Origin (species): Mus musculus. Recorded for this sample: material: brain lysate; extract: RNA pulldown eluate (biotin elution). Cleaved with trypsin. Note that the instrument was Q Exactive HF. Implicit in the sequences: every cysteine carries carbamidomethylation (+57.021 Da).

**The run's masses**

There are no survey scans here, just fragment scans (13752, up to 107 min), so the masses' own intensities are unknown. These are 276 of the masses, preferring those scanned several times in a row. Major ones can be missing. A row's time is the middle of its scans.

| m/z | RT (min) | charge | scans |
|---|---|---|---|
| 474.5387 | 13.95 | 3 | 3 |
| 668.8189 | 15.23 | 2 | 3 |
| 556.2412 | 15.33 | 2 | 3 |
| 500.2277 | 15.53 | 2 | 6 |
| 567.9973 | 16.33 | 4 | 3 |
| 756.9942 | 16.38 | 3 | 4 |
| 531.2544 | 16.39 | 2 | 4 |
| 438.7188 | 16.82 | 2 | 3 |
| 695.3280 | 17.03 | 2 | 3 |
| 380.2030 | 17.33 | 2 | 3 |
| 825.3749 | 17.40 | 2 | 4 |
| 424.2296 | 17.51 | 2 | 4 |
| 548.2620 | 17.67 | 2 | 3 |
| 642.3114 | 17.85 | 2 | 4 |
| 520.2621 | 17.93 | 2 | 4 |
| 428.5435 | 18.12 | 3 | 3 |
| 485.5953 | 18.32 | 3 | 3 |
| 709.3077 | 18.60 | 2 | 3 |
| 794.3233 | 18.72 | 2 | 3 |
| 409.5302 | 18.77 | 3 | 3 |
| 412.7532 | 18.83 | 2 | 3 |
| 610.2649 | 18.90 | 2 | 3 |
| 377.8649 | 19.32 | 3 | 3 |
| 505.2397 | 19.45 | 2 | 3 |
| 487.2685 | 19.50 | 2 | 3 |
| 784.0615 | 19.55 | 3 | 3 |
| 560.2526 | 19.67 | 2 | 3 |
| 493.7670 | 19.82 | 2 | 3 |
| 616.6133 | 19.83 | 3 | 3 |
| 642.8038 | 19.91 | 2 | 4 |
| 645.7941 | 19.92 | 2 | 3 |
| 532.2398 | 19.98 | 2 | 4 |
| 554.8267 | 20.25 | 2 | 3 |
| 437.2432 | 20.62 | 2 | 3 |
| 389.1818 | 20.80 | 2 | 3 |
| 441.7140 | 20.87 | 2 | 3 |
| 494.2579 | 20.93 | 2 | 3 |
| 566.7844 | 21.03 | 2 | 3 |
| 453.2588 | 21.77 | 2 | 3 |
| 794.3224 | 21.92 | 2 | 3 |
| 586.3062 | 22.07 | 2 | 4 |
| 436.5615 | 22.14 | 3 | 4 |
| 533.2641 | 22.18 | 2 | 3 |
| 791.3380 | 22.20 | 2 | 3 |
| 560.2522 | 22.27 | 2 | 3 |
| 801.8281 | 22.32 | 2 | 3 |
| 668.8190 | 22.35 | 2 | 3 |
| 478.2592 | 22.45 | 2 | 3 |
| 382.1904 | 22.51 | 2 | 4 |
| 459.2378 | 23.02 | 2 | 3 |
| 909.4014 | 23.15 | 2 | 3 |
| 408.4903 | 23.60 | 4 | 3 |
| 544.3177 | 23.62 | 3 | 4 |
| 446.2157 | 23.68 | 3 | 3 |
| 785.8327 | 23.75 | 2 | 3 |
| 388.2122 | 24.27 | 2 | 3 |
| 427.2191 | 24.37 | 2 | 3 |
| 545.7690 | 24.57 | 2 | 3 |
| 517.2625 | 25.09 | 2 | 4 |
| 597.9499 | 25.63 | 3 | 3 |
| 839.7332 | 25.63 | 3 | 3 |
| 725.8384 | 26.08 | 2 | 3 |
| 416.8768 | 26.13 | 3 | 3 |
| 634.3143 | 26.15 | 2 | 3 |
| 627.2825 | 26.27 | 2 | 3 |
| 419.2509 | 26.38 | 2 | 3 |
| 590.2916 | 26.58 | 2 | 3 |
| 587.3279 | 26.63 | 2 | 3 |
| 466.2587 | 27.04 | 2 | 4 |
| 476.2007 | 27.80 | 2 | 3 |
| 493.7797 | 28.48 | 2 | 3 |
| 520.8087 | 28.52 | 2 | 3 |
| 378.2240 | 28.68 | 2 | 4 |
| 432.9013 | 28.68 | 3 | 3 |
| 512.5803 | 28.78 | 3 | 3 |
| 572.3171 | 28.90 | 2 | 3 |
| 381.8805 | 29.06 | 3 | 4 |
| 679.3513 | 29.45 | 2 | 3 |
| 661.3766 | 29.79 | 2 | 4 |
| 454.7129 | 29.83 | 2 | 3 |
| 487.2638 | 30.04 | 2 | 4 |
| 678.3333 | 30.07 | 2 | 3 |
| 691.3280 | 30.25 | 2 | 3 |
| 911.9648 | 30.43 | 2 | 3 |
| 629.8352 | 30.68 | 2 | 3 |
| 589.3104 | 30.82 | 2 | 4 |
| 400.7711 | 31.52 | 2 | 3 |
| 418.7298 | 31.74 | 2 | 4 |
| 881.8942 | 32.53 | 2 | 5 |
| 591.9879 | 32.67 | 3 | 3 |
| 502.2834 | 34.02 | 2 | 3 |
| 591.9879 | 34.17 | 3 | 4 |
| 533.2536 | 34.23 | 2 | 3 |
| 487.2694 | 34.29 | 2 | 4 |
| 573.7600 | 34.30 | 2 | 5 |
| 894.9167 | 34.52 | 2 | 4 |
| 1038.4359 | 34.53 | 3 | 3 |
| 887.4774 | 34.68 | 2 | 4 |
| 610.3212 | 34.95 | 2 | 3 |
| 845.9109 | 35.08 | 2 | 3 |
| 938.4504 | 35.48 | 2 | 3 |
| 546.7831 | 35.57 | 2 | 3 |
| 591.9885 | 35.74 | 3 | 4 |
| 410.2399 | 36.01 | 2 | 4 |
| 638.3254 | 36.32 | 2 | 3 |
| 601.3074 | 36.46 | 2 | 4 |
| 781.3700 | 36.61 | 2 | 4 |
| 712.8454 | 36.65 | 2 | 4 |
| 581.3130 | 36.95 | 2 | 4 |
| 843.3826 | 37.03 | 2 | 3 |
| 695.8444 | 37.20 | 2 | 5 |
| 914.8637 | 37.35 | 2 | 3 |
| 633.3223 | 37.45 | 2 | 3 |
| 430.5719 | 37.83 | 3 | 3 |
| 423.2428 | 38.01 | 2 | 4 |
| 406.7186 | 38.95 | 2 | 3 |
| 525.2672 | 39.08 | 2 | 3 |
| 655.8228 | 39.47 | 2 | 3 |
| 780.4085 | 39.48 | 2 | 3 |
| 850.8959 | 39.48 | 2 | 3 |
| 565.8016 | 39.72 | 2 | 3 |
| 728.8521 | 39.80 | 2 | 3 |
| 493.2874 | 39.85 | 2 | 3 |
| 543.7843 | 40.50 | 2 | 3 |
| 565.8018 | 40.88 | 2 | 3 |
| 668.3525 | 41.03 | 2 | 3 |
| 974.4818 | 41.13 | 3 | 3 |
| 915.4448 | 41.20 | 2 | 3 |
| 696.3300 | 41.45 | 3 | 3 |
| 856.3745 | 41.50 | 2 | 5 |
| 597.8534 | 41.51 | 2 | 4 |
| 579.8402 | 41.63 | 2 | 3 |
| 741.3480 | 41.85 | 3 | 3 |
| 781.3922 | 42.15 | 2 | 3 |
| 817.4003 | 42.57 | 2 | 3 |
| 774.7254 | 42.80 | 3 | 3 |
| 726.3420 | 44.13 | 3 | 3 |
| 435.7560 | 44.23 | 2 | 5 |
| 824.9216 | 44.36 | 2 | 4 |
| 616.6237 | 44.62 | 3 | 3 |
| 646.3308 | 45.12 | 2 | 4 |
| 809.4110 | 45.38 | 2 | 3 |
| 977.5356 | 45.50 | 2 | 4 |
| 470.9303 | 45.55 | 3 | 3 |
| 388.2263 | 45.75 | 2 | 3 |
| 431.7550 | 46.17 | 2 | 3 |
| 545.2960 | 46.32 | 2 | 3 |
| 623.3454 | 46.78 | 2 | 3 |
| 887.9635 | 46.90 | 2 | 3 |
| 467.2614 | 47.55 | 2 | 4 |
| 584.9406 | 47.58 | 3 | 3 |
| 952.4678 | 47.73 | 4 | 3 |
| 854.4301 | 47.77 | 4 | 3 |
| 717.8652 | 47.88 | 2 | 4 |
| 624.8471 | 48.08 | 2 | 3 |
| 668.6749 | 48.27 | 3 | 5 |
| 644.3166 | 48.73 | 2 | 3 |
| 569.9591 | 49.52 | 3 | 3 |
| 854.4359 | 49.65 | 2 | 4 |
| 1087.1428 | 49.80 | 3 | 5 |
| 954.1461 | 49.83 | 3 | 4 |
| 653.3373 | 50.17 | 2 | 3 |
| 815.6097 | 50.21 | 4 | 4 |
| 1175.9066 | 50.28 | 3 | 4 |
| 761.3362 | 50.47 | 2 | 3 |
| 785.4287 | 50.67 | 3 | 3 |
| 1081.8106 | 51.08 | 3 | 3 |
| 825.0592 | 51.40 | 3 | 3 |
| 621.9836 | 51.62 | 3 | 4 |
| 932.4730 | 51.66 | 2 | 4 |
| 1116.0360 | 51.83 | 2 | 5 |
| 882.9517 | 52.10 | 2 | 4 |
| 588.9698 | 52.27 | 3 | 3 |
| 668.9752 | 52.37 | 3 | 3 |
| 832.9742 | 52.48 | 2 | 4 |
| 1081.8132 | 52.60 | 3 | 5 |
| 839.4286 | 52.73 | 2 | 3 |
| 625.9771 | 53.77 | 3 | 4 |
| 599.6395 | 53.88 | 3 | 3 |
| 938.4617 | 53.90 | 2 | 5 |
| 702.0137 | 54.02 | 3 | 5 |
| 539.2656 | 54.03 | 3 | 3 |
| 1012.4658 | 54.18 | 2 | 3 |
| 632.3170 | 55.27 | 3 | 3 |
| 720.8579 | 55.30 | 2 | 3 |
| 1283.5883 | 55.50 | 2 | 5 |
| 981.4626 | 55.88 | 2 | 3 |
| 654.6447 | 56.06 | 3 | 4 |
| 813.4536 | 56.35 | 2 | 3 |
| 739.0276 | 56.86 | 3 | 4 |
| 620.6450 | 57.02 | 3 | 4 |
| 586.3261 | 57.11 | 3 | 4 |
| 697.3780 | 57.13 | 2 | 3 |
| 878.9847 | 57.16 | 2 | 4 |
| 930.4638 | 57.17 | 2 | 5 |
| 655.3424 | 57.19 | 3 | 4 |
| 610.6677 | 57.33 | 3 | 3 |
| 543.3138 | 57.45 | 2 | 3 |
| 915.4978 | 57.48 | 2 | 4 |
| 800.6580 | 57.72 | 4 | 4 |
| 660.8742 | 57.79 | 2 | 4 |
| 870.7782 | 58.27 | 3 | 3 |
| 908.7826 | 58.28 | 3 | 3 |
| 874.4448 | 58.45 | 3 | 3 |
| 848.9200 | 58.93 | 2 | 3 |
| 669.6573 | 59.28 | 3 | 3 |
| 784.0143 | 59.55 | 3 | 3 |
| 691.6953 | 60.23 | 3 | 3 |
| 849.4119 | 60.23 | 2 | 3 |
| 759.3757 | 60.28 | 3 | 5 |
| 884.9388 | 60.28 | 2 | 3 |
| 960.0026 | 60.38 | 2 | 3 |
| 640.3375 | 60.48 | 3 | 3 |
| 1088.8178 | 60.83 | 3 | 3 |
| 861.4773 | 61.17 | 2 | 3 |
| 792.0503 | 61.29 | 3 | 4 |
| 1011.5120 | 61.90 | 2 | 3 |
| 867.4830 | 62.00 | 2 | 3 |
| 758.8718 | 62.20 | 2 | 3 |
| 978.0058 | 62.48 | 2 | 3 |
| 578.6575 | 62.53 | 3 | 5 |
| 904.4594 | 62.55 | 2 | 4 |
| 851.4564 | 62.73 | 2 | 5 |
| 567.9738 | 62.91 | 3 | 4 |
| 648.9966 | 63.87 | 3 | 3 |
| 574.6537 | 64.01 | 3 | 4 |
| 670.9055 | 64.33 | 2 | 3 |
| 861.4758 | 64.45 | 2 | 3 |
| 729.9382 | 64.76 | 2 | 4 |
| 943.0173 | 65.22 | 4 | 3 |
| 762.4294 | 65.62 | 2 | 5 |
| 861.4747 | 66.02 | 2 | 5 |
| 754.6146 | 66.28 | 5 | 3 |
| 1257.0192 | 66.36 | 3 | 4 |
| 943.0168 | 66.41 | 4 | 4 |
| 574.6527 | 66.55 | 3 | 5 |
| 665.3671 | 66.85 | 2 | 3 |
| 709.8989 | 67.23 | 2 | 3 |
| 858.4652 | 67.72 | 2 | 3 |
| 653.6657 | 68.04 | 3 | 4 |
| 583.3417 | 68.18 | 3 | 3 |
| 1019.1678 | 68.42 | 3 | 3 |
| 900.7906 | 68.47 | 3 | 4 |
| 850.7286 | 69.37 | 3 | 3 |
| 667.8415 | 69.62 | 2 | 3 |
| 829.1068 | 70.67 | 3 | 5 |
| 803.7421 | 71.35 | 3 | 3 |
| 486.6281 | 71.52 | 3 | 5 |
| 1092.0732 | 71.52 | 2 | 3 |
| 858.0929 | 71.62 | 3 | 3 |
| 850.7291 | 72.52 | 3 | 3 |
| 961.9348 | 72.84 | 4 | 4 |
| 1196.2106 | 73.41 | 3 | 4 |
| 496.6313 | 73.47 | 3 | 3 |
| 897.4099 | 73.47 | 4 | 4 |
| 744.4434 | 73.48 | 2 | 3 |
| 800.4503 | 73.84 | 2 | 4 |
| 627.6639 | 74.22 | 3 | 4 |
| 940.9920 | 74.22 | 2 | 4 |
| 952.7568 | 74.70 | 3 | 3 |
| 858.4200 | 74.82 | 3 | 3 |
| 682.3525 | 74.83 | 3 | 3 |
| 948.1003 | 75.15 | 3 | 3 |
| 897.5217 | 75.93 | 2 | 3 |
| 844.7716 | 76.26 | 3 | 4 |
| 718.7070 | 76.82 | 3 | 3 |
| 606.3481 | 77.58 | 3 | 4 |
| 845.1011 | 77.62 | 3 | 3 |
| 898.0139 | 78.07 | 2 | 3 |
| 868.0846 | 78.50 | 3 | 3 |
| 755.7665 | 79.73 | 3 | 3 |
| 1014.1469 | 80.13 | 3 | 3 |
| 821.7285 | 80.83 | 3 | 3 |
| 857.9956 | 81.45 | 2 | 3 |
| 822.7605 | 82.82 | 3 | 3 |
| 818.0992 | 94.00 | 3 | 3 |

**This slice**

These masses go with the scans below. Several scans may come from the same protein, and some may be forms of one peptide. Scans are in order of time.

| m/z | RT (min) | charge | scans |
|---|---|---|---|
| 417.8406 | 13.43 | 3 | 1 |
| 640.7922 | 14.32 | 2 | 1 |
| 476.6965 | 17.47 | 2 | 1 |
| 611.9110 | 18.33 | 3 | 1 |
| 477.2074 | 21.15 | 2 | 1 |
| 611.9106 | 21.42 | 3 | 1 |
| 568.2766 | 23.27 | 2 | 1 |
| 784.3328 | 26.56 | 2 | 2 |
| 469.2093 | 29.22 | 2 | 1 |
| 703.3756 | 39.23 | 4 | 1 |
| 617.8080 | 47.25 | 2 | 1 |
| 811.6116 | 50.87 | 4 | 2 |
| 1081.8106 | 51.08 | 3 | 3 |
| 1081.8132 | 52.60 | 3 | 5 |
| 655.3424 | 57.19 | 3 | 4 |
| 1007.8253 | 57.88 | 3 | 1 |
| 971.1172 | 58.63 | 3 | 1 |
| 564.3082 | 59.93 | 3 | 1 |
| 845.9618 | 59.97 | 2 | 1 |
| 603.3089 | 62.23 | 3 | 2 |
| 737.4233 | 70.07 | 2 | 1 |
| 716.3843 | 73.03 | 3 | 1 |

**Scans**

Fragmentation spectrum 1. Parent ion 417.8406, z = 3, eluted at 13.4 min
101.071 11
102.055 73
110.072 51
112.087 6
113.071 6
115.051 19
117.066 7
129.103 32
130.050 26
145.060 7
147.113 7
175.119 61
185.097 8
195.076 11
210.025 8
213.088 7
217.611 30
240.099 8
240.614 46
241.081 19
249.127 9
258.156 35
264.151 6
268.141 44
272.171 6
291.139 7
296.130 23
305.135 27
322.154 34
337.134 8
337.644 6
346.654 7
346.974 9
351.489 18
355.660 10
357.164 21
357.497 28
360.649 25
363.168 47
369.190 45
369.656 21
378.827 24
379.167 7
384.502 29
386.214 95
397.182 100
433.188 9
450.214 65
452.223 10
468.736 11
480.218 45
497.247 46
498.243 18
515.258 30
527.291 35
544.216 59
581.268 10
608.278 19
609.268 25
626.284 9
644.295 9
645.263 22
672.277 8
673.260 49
Ion assignments: y1 +R 175.119 | y2 +M(+15.99) 322.154 | y3 +Q 450.214 | b2 +(-17.03)-QR 268.141 | b3 +E 397.182 | b4 +M(+15.99) 544.216 | b5 +E 673.260 | b5++ 337.134 | y2-CH4SO 258.156 | y3-CH4SO 386.214 | y3-NH3 433.188 | y4-CH4SO 515.258 | y5-CH4SO 644.295 | b4-CH4SO 480.218 | a3 369.190 | a5 645.263 | imm Q 101.071 | imm E 102.055 | imm R-NH3 112.087
Assignment: (-17.03)-QREM(+15.99)EEQM(+15.99)R
Probability correct: 0.99

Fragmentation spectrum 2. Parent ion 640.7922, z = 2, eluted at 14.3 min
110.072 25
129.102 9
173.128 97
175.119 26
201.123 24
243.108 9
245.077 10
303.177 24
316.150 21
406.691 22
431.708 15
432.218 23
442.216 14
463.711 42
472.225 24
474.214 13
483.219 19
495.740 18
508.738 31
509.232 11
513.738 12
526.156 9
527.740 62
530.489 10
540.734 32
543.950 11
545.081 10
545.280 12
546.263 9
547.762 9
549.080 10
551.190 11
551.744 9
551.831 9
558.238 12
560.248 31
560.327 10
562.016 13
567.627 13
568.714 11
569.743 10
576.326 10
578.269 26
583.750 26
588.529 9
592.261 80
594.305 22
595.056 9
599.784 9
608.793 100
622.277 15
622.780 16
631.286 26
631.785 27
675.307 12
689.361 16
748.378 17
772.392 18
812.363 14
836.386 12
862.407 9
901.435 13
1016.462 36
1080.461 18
Ion assignments: y1 +R 175.119 | y2 +Q 303.177 | y3 +Q(+0.98) 432.218 | y5 +EK 689.361 | y6 +M(+15.99) 836.386 | y7++ +E 483.219 | y8 +D 1080.461 | y8++ 540.734 | b2 +SL 201.123 | b3 +D 316.150 | y6-CH4SO 772.392 | y7-CH4SO 901.435 | y7-H2O++ 474.214 | y8-CH4SO 1016.462 | y8-CH4SO++ 508.738 | a2 173.128 | precursor-CH4SO++ 608.793 | precursor-H2O++ 631.785
Assignment: SLDEM(+15.99)EKQ(+0.98)QR
Probability correct: 0.90
Could also be: SLDEM(+15.99)EKQQ(+0.98)R, probability 0.05
Positional isomers that this scan does not fully resolve.

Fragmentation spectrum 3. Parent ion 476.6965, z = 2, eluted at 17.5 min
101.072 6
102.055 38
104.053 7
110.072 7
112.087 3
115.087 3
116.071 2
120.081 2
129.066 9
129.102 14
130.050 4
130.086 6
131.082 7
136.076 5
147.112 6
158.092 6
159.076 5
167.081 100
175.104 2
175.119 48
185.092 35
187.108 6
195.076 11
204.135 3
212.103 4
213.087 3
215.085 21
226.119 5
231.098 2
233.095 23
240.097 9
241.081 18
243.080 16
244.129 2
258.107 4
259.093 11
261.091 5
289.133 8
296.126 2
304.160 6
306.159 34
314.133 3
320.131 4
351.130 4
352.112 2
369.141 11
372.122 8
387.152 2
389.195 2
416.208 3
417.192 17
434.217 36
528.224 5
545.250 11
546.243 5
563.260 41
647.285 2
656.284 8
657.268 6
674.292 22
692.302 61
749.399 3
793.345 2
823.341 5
Ion assignments: y1 +R 175.119 | y2 +M 306.159 | y3 +Q 434.217 | y4 +E 563.260 | y5 +E 692.302 | y6 +M 823.341 | b2 +EM 261.091 | y1-NH3 158.092 | y2-NH3 289.133 | y3-H2O 416.208 | y3-NH3 417.192 | y4-H2O 545.250 | y5-H2O 674.292 | b2-H2O 243.080 | b3-H2O 372.122 | a1 102.055 | a2 233.095 | internal-EE-CO 231.098 | internal-EQ-H2O 240.097 | internal-EE-H2O 241.081 | internal-EQ 258.107 | internal-EE 259.093 | internal-EEQ-H2O 369.141 | internal-EEQ 387.152 | imm Q 101.072 | imm M 104.053 | imm R-NH3 112.087
Assignment: EMEEQMR
Probability correct: 0.99

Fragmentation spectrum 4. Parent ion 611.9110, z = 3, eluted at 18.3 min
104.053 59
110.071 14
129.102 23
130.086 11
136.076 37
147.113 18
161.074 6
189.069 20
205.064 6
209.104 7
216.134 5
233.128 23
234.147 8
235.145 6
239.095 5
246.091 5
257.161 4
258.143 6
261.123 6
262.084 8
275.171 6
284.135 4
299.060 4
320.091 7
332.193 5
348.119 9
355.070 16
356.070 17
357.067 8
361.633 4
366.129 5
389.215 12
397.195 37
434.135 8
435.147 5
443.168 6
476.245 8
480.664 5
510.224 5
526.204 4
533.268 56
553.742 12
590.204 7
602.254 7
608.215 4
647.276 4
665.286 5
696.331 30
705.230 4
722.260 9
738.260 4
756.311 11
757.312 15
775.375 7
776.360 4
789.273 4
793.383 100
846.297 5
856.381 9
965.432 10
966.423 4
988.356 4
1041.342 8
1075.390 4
Ion assignments: y1 +K 147.113 | y2 +Q 275.171 | y3 +G 332.193 | y4 +G 389.215 | y5 +S 476.245 | y6 +G 533.268 | y7 +Y 696.331 | y8 +P 793.383 | y8++ 397.195 | y10 +GD 965.432 | b2 +MG 189.069 | b3 +G 246.091 | b7 608.215 | b8 +N 722.260 | b11 +M(+15.99)GD 1041.342 | y1-H2O 129.102 | y1-NH3 130.086 | y2-H2O 257.161 | y2-NH3 258.143 | y8-H2O 775.375 | y8-NH3 776.360 | y15-H2O++ 757.312 | b6-H2O 443.168 | b7-H2O 590.204 | b8-NH3 705.230 | a2 161.074 | internal-M(+15.99)G 205.064 | internal-PY-CO 233.128 | internal-PY 261.123 | internal-M(+15.99)N 262.084 | internal-M(+15.99)GD 320.091 | internal-NM(+15.99)GD 434.135 | imm M 104.053 | imm Y 136.076
Assignment: MGGGGTM(+15.99)NM(+15.99)GDPYGSGGQK
Probability correct: 0.90
Could also be: M(+15.99)GGGGTMNM(+15.99)GDPYGSGGQK, probability 0.05
Positional isomers that this scan does not fully resolve.

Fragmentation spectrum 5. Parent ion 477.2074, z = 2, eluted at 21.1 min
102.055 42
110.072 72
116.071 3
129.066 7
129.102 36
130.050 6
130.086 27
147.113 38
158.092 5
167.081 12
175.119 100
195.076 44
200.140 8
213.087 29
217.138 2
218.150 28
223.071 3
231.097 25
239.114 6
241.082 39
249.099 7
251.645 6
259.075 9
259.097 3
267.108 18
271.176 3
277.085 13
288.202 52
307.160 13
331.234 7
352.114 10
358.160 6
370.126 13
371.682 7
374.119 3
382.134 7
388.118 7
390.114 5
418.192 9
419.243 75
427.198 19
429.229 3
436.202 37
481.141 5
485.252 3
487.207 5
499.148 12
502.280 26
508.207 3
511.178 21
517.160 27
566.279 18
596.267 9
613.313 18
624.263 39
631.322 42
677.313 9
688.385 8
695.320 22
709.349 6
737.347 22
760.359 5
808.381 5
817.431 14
Ion assignments: y1 +R 175.119 | y2 +I 288.202 | y3 +M 419.243 | y4 +M(+15.99) 566.279 | y5 +E 695.320 | y1-NH3 158.092 | y2-NH3 271.176 | y4-CH4SO 502.280 | y5-CH4SO 631.322 | y5-H2O 677.313 | b2-H2O 241.082 | b3-H2O 370.126 | b4-H2O 517.160 | a1 102.055 | a2 231.097
Assignment: EEEM(+15.99)MIR
Probability correct: 0.99
Probably mixed in: HEDELLAK (2+), giving y1 147.113 | y2 218.150 | b2 267.108 | y3 331.234 | b3 382.134 | b4 511.178 | b5 624.263 | y6 688.385 | b6 737.347 | b7 808.381 | y7 817.431

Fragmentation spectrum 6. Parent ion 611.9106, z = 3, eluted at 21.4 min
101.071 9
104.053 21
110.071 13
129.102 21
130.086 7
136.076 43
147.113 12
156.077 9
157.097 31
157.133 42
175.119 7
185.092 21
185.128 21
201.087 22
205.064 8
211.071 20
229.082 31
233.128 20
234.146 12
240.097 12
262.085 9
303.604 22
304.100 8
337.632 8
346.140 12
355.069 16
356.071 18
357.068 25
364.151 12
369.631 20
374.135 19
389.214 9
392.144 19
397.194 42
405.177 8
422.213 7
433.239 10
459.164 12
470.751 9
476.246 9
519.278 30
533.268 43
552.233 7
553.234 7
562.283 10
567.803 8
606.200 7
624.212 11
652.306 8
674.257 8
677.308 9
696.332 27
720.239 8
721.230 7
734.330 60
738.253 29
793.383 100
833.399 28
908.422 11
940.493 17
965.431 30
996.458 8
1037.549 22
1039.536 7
Same precursor as scan 4, but 3 min later. A modification may sit on another residue here, which would move the fragments between the two sites. The peaks in common include scan 4's y1, y4, y5, y6, y7, y8, y8++ and y10.
Ion assignments: y1 +K 147.113 | y4 +GGQ 389.214 | y5 +S 476.246 | y6 +G 533.268 | y7 +Y 696.332 | y8 +P 793.383 | y8++ 397.194 | y10 +GD 965.431 | b2 +M(+15.99)G 205.064 | b3 +G 262.085 | b7 624.212 | b8 +N 738.253 | y1-H2O 129.102 | y1-NH3 130.086 | b6-H2O 459.164 | b7-H2O 606.200 | b8-CH4SO 674.257 | b8-H2O 720.239 | b8-NH3 721.230 | internal-PYGS 405.177 | imm Q 101.071 | imm M 104.053 | imm Y 136.076
Assignment: M(+15.99)GGGGTM(+15.99)NMGDPYGSGGQK
Probability correct: 0.99
Probably mixed in: HQGVM(+15.99)VGMGQKDCYVGDEAQSK (4+), giving y2 234.146 | b4 422.213 | y4 433.239 | y5 562.283 | y6 677.308 | y7 734.330 | y8 833.399 | y9 996.458

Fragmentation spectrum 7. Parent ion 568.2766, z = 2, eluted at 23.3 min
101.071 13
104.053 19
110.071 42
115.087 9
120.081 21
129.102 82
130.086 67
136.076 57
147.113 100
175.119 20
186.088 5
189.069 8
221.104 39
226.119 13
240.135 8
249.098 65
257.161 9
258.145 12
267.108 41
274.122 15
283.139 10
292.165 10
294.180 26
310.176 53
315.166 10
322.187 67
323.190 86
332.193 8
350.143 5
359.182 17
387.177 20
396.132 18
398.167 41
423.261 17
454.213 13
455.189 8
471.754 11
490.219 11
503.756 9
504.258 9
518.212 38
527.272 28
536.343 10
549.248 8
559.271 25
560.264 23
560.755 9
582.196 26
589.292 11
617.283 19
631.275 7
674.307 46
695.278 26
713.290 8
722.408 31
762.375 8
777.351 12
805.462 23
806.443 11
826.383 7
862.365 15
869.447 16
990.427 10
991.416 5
Ion assignments: y1 +K 147.113 | y2 +Y 310.176 | y3 +L 423.261 | y4 +I 536.343 | y6 +GE 722.408 | y7 +M(+15.99) 869.447 | y8++ +H 503.756 | b2 +EH 267.108 | b6 713.290 | b7 +L 826.383 | y1-H2O 129.102 | y1-NH3 130.086 | y2-H2O 292.165 | y8-CH4SO++ 471.754 | b2-H2O 249.098 | b3-CH4SO 350.143 | b3-H2O 396.132 | b5-H2O 582.196 | b6-H2O 695.278 | b7-CH4SO 762.375 | precursor-H2O++ 559.271 | imm M 104.053 | imm H 110.071 | imm Y 136.076 | y8++ iso1 504.258
Assignment: EHM(+15.99)GEILYK
Probability correct: 0.99

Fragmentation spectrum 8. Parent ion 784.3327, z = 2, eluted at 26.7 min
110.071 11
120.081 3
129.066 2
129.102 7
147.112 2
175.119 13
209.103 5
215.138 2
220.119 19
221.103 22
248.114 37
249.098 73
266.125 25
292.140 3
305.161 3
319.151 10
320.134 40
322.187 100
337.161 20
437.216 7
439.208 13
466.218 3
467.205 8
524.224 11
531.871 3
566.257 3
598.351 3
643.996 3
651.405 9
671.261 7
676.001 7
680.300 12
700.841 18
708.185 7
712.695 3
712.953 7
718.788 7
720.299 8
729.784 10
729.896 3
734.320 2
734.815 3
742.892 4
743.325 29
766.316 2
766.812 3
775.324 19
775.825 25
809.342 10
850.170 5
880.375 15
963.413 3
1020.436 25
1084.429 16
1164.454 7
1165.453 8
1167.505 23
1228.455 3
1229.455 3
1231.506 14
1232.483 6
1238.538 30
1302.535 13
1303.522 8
Ion assignments: y1 +R 175.119 | y2 +F 322.187 | y3 +D 437.216 | y4 +E 566.257 | y5 +N 680.300 | y6 +E 809.342 | y7 +A 880.375 | y9 +GM(+15.99) 1084.429 | y10 +F 1231.506 | y11 +A 1302.535 | y12++ +H 720.299 | b2 +QH 266.125 | b3 +A 337.161 | y2-NH3 305.161 | y8-CH4SO 963.413 | y9-CH4SO 1020.436 | y10-CH4SO 1167.505 | y11-CH4SO 1238.538 | b2-H2O 248.114 | b2-NH3 249.098 | b3-H2O 319.151 | b3-NH3 320.134 | b4-H2O 466.218 | b4-NH3 467.205 | b5-NH3 524.224 | b6-NH3 671.261 | b11-H2O 1228.455 | b11-NH3 1229.455 | precursor-H2O++ 775.324 | precursor-NH3++ 775.825 | internal-HA 209.103 | imm H 110.071 | imm F 120.081
Assignment: QHAFGM(+15.99)AENEDFR
Probability correct: 0.99

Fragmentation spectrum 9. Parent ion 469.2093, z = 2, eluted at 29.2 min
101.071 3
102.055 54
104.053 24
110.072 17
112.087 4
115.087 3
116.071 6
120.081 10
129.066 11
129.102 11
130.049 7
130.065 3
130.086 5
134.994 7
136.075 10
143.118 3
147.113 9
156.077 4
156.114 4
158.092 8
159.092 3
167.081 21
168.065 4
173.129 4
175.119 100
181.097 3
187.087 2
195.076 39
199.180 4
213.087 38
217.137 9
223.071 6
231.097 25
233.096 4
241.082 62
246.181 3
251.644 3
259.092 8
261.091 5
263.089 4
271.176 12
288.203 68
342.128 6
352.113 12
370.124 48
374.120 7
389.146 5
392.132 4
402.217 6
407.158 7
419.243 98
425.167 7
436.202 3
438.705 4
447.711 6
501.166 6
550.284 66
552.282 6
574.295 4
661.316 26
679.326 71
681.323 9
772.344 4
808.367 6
Against scan 5, this peptide measures about 16.00 Da lighter. Shared peaks include that scan's y1, y2 and y3. Moved by the same mass: scan 5's y4 to 550.284, y5 to 679.326.
Ion assignments: y1 +R 175.119 | y2 +I 288.203 | y3 +M 419.243 | y4 +M 550.284 | y5 +E 679.326 | y6 +E 808.367 | b2 +EE 259.092 | y1-NH3 158.092 | y2-NH3 271.176 | y3-NH3 402.217 | y5-H2O 661.316 | b2-H2O 241.082 | b3-H2O 370.124 | b4-H2O 501.166 | a1 102.055 | a2 231.097 | internal-EM-CO 233.096 | internal-EM 261.091 | internal-MM 263.089 | internal-EMM-H2O 374.120 | internal-EMM 392.132 | imm M 104.053 | imm R-NH3 112.087
Assignment: EEEMMIR
Probability correct: 0.99

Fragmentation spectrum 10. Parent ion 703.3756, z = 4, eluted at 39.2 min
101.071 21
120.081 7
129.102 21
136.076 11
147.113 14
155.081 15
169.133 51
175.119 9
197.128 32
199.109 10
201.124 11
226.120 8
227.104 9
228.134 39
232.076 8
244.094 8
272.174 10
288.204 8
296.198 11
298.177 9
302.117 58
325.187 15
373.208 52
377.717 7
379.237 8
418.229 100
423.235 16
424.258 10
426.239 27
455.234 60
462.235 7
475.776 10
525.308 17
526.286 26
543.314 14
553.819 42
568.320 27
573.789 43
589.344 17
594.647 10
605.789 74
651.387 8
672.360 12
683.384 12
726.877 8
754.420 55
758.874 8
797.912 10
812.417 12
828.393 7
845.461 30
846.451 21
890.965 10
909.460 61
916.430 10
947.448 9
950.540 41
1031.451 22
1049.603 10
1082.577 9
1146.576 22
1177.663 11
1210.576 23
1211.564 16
Ion assignments: y1 +R 175.119 | y2 +P 272.174 | y5 +PQA 568.320 | y7 +PM(+15.99) 812.417 | y8 +P 909.460 | y8++ 455.234 | y11 +PGM(+15.99) 1210.576 | y11++ 605.789 | b8 683.384 | b9 +A 754.420 | b9++ 377.717 | b10++ +P 426.239 | b11 +V 950.540 | b11++ 475.776 | b12 +V 1049.603 | b12++ 525.308 | b13++ +G 553.819 | b14 +A 1177.663 | b14++ 589.344 | y8-CH4SO 845.461 | y8-CH4SO++ 423.235 | y11-CH4SO 1146.576 | y11-CH4SO++ 573.789 | internal-VGA 228.134 | internal-PVV 296.198 | internal-PGM(+15.99) 302.117 | internal-VQP 325.187 | internal-VQPV 424.258 | imm Q 101.071
Assignment: KAVQGGAAAPVVGAVQPVPGM(+15.99)PPM(+15.99)PQAPR
Probability correct: 0.90

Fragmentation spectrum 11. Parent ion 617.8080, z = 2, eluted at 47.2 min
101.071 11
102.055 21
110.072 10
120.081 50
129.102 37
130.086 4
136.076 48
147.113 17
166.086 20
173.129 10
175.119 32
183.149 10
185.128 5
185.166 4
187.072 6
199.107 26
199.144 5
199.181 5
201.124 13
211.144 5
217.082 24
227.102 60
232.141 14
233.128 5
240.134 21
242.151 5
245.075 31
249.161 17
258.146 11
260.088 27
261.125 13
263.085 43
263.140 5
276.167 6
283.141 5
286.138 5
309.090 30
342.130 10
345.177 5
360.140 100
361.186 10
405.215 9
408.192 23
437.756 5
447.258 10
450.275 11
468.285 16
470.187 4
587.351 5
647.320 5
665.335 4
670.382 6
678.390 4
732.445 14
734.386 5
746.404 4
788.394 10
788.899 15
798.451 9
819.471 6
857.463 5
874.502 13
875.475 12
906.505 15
Ion assignments: y1 +R 175.119 | y2 +G 232.141 | y3 +E 361.186 | y5 +LL 587.351 | y6 +M(+15.99) 734.386 | b3 +SGD 260.088 | y7-CH4SO 798.451 | imm Q 101.071 | imm E 102.055
Assignment: SGDIQM(+15.99)LLEGR
Probability correct: 0.90

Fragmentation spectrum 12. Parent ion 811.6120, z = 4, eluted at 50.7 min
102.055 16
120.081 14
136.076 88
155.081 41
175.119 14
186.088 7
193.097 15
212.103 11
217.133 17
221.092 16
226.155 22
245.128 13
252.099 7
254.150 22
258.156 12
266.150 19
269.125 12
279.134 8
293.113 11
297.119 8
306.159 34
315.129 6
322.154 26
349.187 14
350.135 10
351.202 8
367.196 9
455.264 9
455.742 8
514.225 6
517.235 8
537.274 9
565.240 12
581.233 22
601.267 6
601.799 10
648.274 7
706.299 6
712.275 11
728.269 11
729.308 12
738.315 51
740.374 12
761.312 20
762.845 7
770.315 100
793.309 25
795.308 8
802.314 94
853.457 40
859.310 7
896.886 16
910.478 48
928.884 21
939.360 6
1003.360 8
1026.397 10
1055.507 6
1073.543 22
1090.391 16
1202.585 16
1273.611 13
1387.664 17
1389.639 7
Ion assignments: y1 +R 175.119 | y2 +M 306.159 | y5 +GSD 565.240 | y6 +M(+31.99) 728.269 | y7 +M 859.310 | y9 +GS 1003.360 | y10 +S 1090.391 | y15++ 802.314 | y18++ +PGV 928.884 | b2 +FP 245.128 | b4 +PL 455.264 | b9 740.374 | b10 +I 853.457 | b11 +G 910.478 | b12 +Y 1073.543 | b13 +E 1202.585 | b14 +A 1273.611 | b15 +N 1387.664 | y15-CH4SO++ 770.315 | y15-H2O++ 793.309 | y18-CH4SO++ 896.886 | a2 217.133 | internal-PG 155.081 | internal-AN 186.088 | internal-GY-CO 193.097 | internal-NP 212.103 | internal-GY 221.092 | internal-PGV 254.150 | internal-PPA 266.150 | internal-NPG 269.125 | internal-YE 293.113 | internal-EAN-H2O 297.119 | internal-EAN 315.129 | internal-GYE 350.135 | internal-PGVP 351.202 | internal-PPAT 367.196 | internal-PPATM(+15.99)S 601.267 | imm E 102.055 | imm F 120.081 | imm Y 136.076
Assignment: FPPLGGGGGIGYEANPGVPPATM(+15.99)SGSMM(+31.99)GSDMR
Probability correct: 0.65
Could also be: PFPLGGGGGIGYEANPGVPPATM(+15.99)SGSMM(+31.99)GSDMR, probability 0.20; anything else, probability 0.15
Two adjacent residues could be the other way round.

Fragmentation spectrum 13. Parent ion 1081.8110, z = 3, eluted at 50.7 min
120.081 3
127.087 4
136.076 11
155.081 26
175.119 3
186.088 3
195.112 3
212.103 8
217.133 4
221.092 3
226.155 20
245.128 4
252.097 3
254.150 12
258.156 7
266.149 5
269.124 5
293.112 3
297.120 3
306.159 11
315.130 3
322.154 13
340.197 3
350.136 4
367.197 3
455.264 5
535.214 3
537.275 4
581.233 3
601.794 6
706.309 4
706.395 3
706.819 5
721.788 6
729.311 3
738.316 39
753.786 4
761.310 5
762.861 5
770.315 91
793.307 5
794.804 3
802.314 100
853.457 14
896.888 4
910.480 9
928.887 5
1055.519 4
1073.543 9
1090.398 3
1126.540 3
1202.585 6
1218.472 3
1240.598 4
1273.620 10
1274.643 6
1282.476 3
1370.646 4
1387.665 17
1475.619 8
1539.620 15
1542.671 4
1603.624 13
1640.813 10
Ion assignments: y1 +R 175.119 | y2 +M 306.159 | y10 1090.398 | y14++ 753.786 | y15 +P 1603.624 | y15++ 802.314 | y18++ +PGV 928.887 | b2 +FP 245.128 | b4 +PL 455.264 | b10 853.457 | b11 +G 910.480 | b12 +Y 1073.543 | b13 +E 1202.585 | b14 +A 1273.620 | b15 +N 1387.665 | b18 +PGV 1640.813 | y14-CH4SO++ 721.788 | y15-CH4SO 1539.620 | y15-CH4SO++ 770.315 | y15-H2O++ 793.307 | y18-CH4SO++ 896.888 | b15-NH3 1370.646 | a2 217.133 | internal-PG-CO 127.087 | internal-PG 155.081 | internal-AN 186.088 | internal-PP 195.112 | internal-NP 212.103 | internal-GY 221.092 | internal-PGV 254.150 | internal-PPA 266.149 | internal-NPG 269.124 | internal-YE 293.112 | internal-EAN-H2O 297.120 | internal-EAN 315.130 | internal-GYE 350.136 | internal-PPAT 367.197 | imm F 120.081 | imm Y 136.076
Assignment: FPPLGGGGGIGYEANPGVPPATM(+15.99)SGSMM(+31.99)GSDMR
Probability correct: 0.20
Could also be: FPPLGGGGGIGYEANPGVPPATM(+15.99)SGSM(+31.99)MGSDMR, probability 0.20; anything else, probability 0.60
Positional isomers that this scan does not fully resolve.

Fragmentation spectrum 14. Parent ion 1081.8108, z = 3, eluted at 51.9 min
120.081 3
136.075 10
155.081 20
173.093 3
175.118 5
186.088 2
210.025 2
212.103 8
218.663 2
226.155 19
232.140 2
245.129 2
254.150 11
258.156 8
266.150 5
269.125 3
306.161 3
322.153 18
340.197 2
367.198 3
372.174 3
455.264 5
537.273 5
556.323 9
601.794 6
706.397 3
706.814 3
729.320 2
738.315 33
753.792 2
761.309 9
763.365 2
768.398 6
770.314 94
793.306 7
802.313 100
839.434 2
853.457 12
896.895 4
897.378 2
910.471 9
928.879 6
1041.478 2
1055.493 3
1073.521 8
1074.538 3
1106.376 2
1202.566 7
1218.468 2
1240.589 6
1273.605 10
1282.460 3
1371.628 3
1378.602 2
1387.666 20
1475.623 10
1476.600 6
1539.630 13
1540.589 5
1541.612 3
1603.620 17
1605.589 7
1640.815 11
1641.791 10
Ion assignments: y1 +R 175.118 | y2 +M(+15.99) 322.153 | y10 1106.376 | y14++ 753.792 | y15 +P 1603.620 | y15++ 802.313 | y18++ +PGV 928.879 | b2 +FP 245.129 | b4 +PL 455.264 | b10 853.457 | b11 +G 910.471 | b12 +Y 1073.521 | b13 +E 1202.566 | b14 +A 1273.605 | b15 +N 1387.666 | b18 +PGV 1640.815 | y2-CH4SO 258.156 | y15-CH4SO++ 770.314 | y15-H2O++ 793.306 | internal-PG 155.081 | internal-AT 173.093 | internal-AN 186.088 | internal-NP 212.103 | internal-PGV 254.150 | internal-PPA 266.150 | internal-NPG 269.125 | internal-PPAT 367.198 | imm F 120.081 | imm Y 136.075
Assignment: FPPLGGGGGIGYEANPGVPPATMSGSMM(+31.99)GSDM(+15.99)R
Probability correct: 0.15
Could also be: FPPLGGGGGIGYEANPGVPPATMSGSM(+31.99)MGSDM(+15.99)R, probability 0.15; anything else, probability 0.70
Positional isomers that this scan does not fully resolve.

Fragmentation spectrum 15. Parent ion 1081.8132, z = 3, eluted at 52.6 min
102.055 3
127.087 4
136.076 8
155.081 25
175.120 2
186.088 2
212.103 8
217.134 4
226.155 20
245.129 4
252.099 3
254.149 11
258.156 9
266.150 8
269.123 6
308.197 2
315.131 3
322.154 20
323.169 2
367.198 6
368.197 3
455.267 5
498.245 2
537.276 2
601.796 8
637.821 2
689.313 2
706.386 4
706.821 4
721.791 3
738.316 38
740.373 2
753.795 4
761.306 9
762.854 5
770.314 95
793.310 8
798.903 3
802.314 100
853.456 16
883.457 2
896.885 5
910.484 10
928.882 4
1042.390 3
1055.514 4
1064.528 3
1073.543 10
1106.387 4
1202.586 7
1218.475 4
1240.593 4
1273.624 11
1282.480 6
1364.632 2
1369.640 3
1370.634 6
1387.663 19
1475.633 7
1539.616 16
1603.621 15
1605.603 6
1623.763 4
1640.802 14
Ion assignments: y1 +R 175.120 | y2 +M(+15.99) 322.154 | y10 1106.387 | y14++ 753.795 | y15 +P 1603.621 | y15++ 802.314 | y18++ +PGV 928.882 | b2 +FP 245.129 | b4 +PL 455.267 | b9 740.373 | b10 +I 853.456 | b11 +G 910.484 | b12 +Y 1073.543 | b13 +E 1202.586 | b14 +A 1273.624 | b15 +N 1387.663 | b18 +PGV 1640.802 | y2-CH4SO 258.156 | y10-CH4SO 1042.390 | y14-CH4SO++ 721.791 | y15-CH4SO 1539.616 | y15-CH4SO++ 770.314 | y15-H2O++ 793.310 | y18-CH4SO++ 896.885 | b15-H2O 1369.640 | b15-NH3 1370.634 | b18-NH3 1623.763 | a2 217.134 | internal-PG-CO 127.087 | internal-PG 155.081 | internal-AN 186.088 | internal-NP 212.103 | internal-PGV 254.149 | internal-PPA 266.150 | internal-NPG 269.123 | internal-PPL 308.197 | internal-EAN 315.131 | internal-PPAT 367.198 | imm E 102.055 | imm Y 136.076
Assignment: FPPLGGGGGIGYEANPGVPPATMSGSMM(+31.99)GSDM(+15.99)R
Probability correct: 0.15
Could also be: FPPLGGGGGIGYEANPGVPPATMSGSM(+31.99)MGSDM(+15.99)R, probability 0.15; anything else, probability 0.70
Positional isomers that this scan does not fully resolve.

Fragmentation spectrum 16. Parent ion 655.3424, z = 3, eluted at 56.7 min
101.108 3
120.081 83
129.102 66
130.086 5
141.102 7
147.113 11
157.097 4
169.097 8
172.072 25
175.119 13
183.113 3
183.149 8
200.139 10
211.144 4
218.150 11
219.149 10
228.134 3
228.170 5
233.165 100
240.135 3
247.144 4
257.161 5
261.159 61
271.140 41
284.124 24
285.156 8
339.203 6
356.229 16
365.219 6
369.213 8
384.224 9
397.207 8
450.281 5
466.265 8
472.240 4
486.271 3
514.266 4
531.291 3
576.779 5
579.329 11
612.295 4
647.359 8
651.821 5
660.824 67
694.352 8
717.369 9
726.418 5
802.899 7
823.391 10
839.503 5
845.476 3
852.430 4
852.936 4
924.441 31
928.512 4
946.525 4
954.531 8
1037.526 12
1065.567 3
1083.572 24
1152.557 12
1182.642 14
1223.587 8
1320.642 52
Ion assignments: y1 +R 175.119 | y3 +FK 450.281 | y4 +E 579.329 | y5 +D 694.352 | y6 +E 823.391 | y7 +T 924.441 | y8 +I 1037.526 | y9 +D 1152.557 | y9++ 576.779 | y10 +A 1223.587 | y10++ 612.295 | y11 +P 1320.642 | y11++ 660.824 | y12++ +L 717.369 | y14++ +GN 802.899 | y15++ +V 852.430 | b2 +LF 261.159 | b5 +VGN 531.291 | y11-H2O++ 651.821 | b5-NH3 514.266 | a2 233.165 | internal-VG-CO 129.102 | internal-PA-CO 141.102 | internal-VG 157.097 | internal-PA 169.097 | internal-GN 172.072 | internal-LP-CO 183.149 | internal-NL-CO 200.139 | internal-LP 211.144 | internal-FV-CO 219.149 | internal-NL 228.134 | internal-FV 247.144 | internal-VGN 271.140 | internal-PAD 284.124 | internal-GNL 285.156 | internal-VGNL 384.224 | internal-LPAD 397.207 | imm K 101.108 | imm F 120.081 | y15++ iso1 852.936
Assignment: LFVGNLPADITEDEFKR
Probability correct: 0.99
Probably mixed in: KVEDLFLTFAK (2+), giving y1 147.113 | y2 218.150 | b2 228.170 | y3 365.219 | y4 466.265 | b4 472.240 | y6 726.418 | y7 839.503 | b7 845.476 | b8 946.525 | y8 954.531 | y9 1083.572 | y10 1182.642

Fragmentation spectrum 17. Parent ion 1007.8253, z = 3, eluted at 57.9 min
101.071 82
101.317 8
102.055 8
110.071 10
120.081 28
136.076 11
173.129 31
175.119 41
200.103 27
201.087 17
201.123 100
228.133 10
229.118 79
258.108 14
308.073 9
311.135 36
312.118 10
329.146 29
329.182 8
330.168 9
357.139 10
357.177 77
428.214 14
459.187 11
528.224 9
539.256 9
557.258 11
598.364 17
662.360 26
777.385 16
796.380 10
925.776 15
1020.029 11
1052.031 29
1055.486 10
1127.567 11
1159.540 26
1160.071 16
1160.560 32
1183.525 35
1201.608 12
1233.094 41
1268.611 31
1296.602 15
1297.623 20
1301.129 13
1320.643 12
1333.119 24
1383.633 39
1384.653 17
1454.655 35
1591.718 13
Ion assignments: y1 +R 175.119 | y5 662.360 | y6 +D 777.385 | y11 1268.611 | y12 +D 1383.633 | y14++ +HA 796.380 | y22++ 1233.094 | y23++ +E 1297.623 | b2 +VE 229.118 | b3 +Q 357.177 | b4 +A 428.214 | b5 +E 557.258 | y5-CH4SO 598.364 | b5-H2O 539.256 | a2 201.123 | a3 329.182 | internal-QA 200.103 | internal-AE 201.087 | internal-LN 228.133 | internal-EQ 258.108 | internal-EQA-H2O 311.135 | internal-EQA 329.146 | imm Q 101.071 | imm E 102.055 | imm H 110.071 | imm F 120.081 | imm Y 136.076
Assignment: VEQAEFSELNLVAHADGTYAVDM(+15.99)QVLR
Probability correct: 0.90

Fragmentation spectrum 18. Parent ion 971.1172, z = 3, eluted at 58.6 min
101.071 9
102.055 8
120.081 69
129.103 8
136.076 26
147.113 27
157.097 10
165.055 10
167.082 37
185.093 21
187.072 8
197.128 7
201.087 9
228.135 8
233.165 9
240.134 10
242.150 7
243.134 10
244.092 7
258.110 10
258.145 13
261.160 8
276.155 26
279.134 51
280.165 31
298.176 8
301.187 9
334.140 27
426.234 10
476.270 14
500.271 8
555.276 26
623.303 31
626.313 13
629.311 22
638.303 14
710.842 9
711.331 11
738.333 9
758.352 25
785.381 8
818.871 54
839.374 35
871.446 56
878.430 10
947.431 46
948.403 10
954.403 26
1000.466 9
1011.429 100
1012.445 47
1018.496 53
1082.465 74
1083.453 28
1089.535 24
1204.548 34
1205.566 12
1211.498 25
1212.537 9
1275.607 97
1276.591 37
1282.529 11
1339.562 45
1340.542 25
Ion assignments: y1 +K 147.113 | y2 +E 276.155 | y4 +SI 476.270 | y5 +M(+15.99) 623.303 | y6 +D 738.333 | y7 +T 839.374 | y8 +D 954.403 | y9 +G 1011.429 | y10 +A 1082.465 | y11 +E 1211.498 | y12 +A 1282.529 | y13 +G 1339.562 | y16++ +PSL 818.871 | y19++ +ADA 947.431 | b2 +KE 258.145 | b4 +EL 500.271 | b5 +E 629.311 | b6 +E 758.352 | b7 +L 871.446 | b8 +F 1018.496 | b9 +A 1089.535 | b11 +DA 1275.607 | b11++ 638.303 | y1-H2O 129.103 | y20-NH3++ 1012.445 | b2-H2O 240.134 | b3-H2O++ 185.093 | internal-AD 187.072 | internal-AE 201.087 | internal-LF-CO 233.165 | internal-LGA 242.150 | internal-EL 243.134 | internal-AGD 244.092 | internal-LF 261.160 | internal-PSL-H2O 280.165 | internal-PSL 298.176 | internal-FAD 334.140 | internal-PSLGA 426.234 | internal-PSLGAE 555.276 | imm E 102.055 | imm F 120.081
Assignment: KEELEELFADAPSLGAEAGDTDM(+15.99)SIEK
Probability correct: 0.99

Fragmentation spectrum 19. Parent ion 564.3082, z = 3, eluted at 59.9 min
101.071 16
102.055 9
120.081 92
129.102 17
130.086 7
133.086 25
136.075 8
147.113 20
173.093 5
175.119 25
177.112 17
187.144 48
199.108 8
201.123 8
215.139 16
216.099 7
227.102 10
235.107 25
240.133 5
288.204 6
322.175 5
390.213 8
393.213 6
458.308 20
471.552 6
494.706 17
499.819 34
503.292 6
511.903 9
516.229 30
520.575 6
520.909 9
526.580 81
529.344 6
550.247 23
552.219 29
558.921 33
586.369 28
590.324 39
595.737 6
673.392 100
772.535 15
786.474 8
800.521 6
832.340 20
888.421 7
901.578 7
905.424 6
Ion assignments: y1 +R 175.119 | y2 +L 288.204 | y4 +GI 458.308 | y5 +A 529.344 | y6 +G 586.369 | y7 +S 673.392 | y8 +I 786.474 | b2 +TL 215.139 | b8 905.424 | b8-NH3 888.421 | a2 187.144 | internal-SGA 216.099 | imm E 102.055 | imm F 120.081
Assignment: TLNVESNFISGAGILR
Probability correct: 0.99

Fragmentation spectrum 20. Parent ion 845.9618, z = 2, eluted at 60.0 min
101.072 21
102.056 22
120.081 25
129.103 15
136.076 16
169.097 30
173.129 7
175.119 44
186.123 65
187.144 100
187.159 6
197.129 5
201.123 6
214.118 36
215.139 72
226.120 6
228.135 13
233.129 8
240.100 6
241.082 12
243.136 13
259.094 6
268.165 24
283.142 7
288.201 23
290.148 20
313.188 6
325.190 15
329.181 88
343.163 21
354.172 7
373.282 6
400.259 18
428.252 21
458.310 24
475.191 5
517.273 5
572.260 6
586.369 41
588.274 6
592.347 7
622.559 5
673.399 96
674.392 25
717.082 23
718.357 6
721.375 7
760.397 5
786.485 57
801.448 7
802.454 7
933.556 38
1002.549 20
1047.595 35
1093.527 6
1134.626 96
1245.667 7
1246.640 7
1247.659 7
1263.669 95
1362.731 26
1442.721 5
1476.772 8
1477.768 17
Same neutral mass as scan 19, in a different charge state and at about the same time. Shared peaks include scan 19's b2, y1, y2, y4, y6, y7 and y8.
Ion assignments: y1 +R 175.119 | y2 +L 288.201 | y4 +GI 458.310 | y6 +GA 586.369 | y7 +S 673.399 | y8 +I 786.485 | y9 +F 933.556 | y10 +N 1047.595 | y11 +S 1134.626 | y12 +E 1263.669 | y13 +V 1362.731 | y14 +N 1476.772 | b2 +TL 215.139 | b3 +N 329.181 | b4 +V 428.252 | y12-H2O 1245.667 | y12-NH3 1246.640 | b2-H2O 197.129 | a2 187.144 | a4 400.259 | internal-IS-CO 173.129 | internal-NV-CO 186.123 | internal-IS 201.123 | internal-NV 214.118 | internal-LN 228.135 | internal-NVE 343.163 | imm E 102.056 | imm F 120.081
Assignment: TLNVESNFISGAGILR
Probability correct: 0.99

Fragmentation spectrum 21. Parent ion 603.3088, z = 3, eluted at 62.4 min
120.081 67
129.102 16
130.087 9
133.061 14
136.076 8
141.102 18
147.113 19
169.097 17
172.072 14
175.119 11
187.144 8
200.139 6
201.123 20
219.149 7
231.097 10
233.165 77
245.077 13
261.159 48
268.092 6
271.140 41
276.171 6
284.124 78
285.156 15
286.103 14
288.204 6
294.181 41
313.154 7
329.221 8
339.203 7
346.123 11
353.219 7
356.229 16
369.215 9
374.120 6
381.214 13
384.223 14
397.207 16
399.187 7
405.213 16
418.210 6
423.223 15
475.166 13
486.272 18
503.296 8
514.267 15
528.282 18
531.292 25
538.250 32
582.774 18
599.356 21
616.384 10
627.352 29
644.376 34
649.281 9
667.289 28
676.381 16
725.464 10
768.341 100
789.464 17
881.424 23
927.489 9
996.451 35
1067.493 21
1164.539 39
Against scan 16, the neutral mass is about 156.10 Da lighter. The peaks in common include scan 16's b2 and b5. Moved by the same mass: that scan's y3 to 294.181 (y2 here), y4 to 423.223 (y3 here), y5 to 538.250 (y4 here), y6 to 667.289 (y5 here), y7 to 768.341 (y6 here).
Ion assignments: y1 +K 147.113 | y2 +F 294.181 | y3 +E 423.223 | y4 +D 538.250 | y5 +E 667.289 | y6 +T 768.341 | y7 +I 881.424 | y8 +D 996.451 | y9 +A 1067.493 | y10 +P 1164.539 | y10++ 582.774 | b2 +LF 261.159 | b5 +VGN 531.292 | b6 +L 644.376 | b9 +PAD 927.489 | y1-H2O 129.102 | y1-NH3 130.087 | y2-H2O 276.171 | y3-H2O 405.213 | y5-H2O 649.281 | b5-NH3 514.267 | b6-NH3 627.352 | a2 233.165 | a5 503.296 | a6 616.384 | internal-PA-CO 141.102 | internal-PA 169.097 | internal-GN 172.072 | internal-TE 231.097 | internal-ED 245.077 | internal-VGN 271.140 | internal-PAD 284.124 | internal-GNL 285.156 | internal-TED 346.123 | internal-EDE 374.120 | internal-VGNL 384.223 | internal-LPAD 397.207 | internal-FVGN 418.210 | internal-TEDE 475.166 | imm F 120.081
Assignment: LFVGNLPADITEDEFK
Probability correct: 0.99

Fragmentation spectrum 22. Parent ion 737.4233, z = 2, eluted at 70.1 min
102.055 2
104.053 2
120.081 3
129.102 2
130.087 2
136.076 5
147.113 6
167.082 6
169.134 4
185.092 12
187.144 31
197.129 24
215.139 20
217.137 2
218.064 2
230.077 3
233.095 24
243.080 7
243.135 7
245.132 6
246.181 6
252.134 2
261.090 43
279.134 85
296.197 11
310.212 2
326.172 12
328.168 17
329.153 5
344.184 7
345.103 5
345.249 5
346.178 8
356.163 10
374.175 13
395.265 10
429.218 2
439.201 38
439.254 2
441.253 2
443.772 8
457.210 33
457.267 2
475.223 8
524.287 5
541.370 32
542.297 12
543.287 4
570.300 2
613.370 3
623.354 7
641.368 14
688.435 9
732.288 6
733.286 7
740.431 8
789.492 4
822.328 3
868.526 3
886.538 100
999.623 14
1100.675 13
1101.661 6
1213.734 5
Ion assignments: y1 +K 147.113 | y2 +V 246.181 | y3 +V 345.249 | y5 +PV 541.370 | y6 +F 688.435 | y7 +T 789.492 | y8 +P 886.538 | y8++ 443.772 | y9 +L 999.623 | y10 +T 1100.675 | b2 +EM 261.090 | b3 +L 374.175 | b4 +T 475.223 | y1-H2O 129.102 | y1-NH3 130.087 | y8-H2O 868.526 | b2-H2O 243.080 | b3-H2O 356.163 | b4-H2O 457.210 | b5-H2O 570.300 | a1 102.055 | a2 233.095 | a3 346.178 | internal-PV-CO 169.134 | internal-LT-CO 187.144 | internal-PV 197.129 | internal-LT 215.139 | internal-ML-CO 217.137 | internal-ML 245.132 | internal-PVV 296.197 | internal-PVVV 395.265 | internal-PTFPV 542.297 | internal-PTFPVV 641.368 | imm M 104.053 | imm F 120.081
Assignment: EMLTLPTFPVVVK
Probability correct: 0.99

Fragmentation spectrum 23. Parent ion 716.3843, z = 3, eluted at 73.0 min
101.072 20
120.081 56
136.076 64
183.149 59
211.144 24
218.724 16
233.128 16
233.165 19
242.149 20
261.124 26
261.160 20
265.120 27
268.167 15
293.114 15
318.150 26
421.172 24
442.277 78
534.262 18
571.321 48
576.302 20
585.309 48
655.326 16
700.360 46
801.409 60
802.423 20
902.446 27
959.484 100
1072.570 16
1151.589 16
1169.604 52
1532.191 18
Ion assignments: y4 442.277 | y5 +E 571.321 | y6 +E 700.360 | y7 +T 801.409 | y8 +T 902.446 | y9 +G 959.484 | y10 +L 1072.570 | y11 +P 1169.604 | y11++ 585.309 | b2 +YE 293.114 | b3 +Q 421.172 | b4 +L 534.262 | y11-H2O 1151.589 | y11-H2O++ 576.302 | a2 265.120 | internal-PL-CO 183.149 | internal-PL 211.144 | internal-LF-CO 233.165 | internal-QL 242.149 | internal-LF 261.160 | internal-PLG 268.167 | imm Q 101.072 | imm F 120.081 | imm Y 136.076
Assignment: YEQLLFLAPLGTTEEPLGR
Probability correct: 0.99

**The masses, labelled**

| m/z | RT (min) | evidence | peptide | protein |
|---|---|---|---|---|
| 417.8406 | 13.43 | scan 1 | (-17.03)-QREM(+15.99)EEQM(+15.99)R | Sfpq |
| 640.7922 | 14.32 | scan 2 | SLDEM(+15.99)EKQ(+0.98)QR (site uncertain) | Sfpq |
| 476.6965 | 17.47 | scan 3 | EMEEQMR | Sfpq |
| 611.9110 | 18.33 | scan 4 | MGGGGTM(+15.99)NM(+15.99)GDPYGSGGQK (site uncertain) | Sfpq |
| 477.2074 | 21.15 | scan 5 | EEEM(+15.99)MIR | Sfpq |
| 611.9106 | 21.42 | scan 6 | M(+15.99)GGGGTM(+15.99)NMGDPYGSGGQK | Sfpq |
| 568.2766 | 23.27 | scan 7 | EHM(+15.99)GEILYK | Atp6v1a |
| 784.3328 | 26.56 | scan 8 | QHAFGM(+15.99)AENEDFR | Syn2 |
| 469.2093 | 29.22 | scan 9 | EEEMMIR | Sfpq |
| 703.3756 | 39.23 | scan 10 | KAVQGGAAAPVVGAVQPVPGM(+15.99)PPM(+15.99)PQAPR | Snrpa |
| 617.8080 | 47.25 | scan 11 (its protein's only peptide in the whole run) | SGDIQM(+15.99)LLEGR | Jph3 (rests on one peptide) |
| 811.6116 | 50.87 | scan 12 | FPPLGGGGGIGYEANPGVPPATM(+15.99)SGSMM(+31.99)GSDMR (uncertain) | Sfpq, if the peptide is right |
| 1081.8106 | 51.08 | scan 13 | FPPLGGGGGIGYEANPGVPPATM(+15.99)SGSMM(+31.99)GSDMR (only a guess) | Sfpq, if the peptide is right |
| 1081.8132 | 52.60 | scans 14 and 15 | FPPLGGGGGIGYEANPGVPPATMSGSMM(+31.99)GSDM(+15.99)R (only a guess) | Sfpq, if the peptide is right |
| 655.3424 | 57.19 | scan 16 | LFVGNLPADITEDEFKR | Sfpq |
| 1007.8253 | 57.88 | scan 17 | VEQAEFSELNLVAHADGTYAVDM(+15.99)QVLR | Syn2 |
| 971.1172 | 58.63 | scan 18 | KEELEELFADAPSLGAEAGDTDM(+15.99)SIEK | Sptb |
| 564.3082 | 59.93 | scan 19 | TLNVESNFISGAGILR | Tmod1 |
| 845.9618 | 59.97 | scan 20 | TLNVESNFISGAGILR | Tmod1 |
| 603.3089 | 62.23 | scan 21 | LFVGNLPADITEDEFK | Sfpq |
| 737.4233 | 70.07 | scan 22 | EMLTLPTFPVVVK | Syn2 |
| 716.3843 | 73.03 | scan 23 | YEQLLFLAPLGTTEEPLGR | Agap2 |

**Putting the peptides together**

- Scans 1, 2, 3, 4, 5, 6, 9, 16 and 21: 7 peptides of Splicing factor, proline- and glutamine-rich (Sfpq, Q8VIJ6). These scans cover residues 291-307, 488-497, 567-582 and 604-622 of its 699 residues. Scans 12, 13, 14 and 15 may belong here too.
- Scans 8, 17 and 22: 3 peptides of Synapsin-2 (Syn2, Q64332). These scans cover residues 144-170, 188-200 and 258-270 of its 586 residues.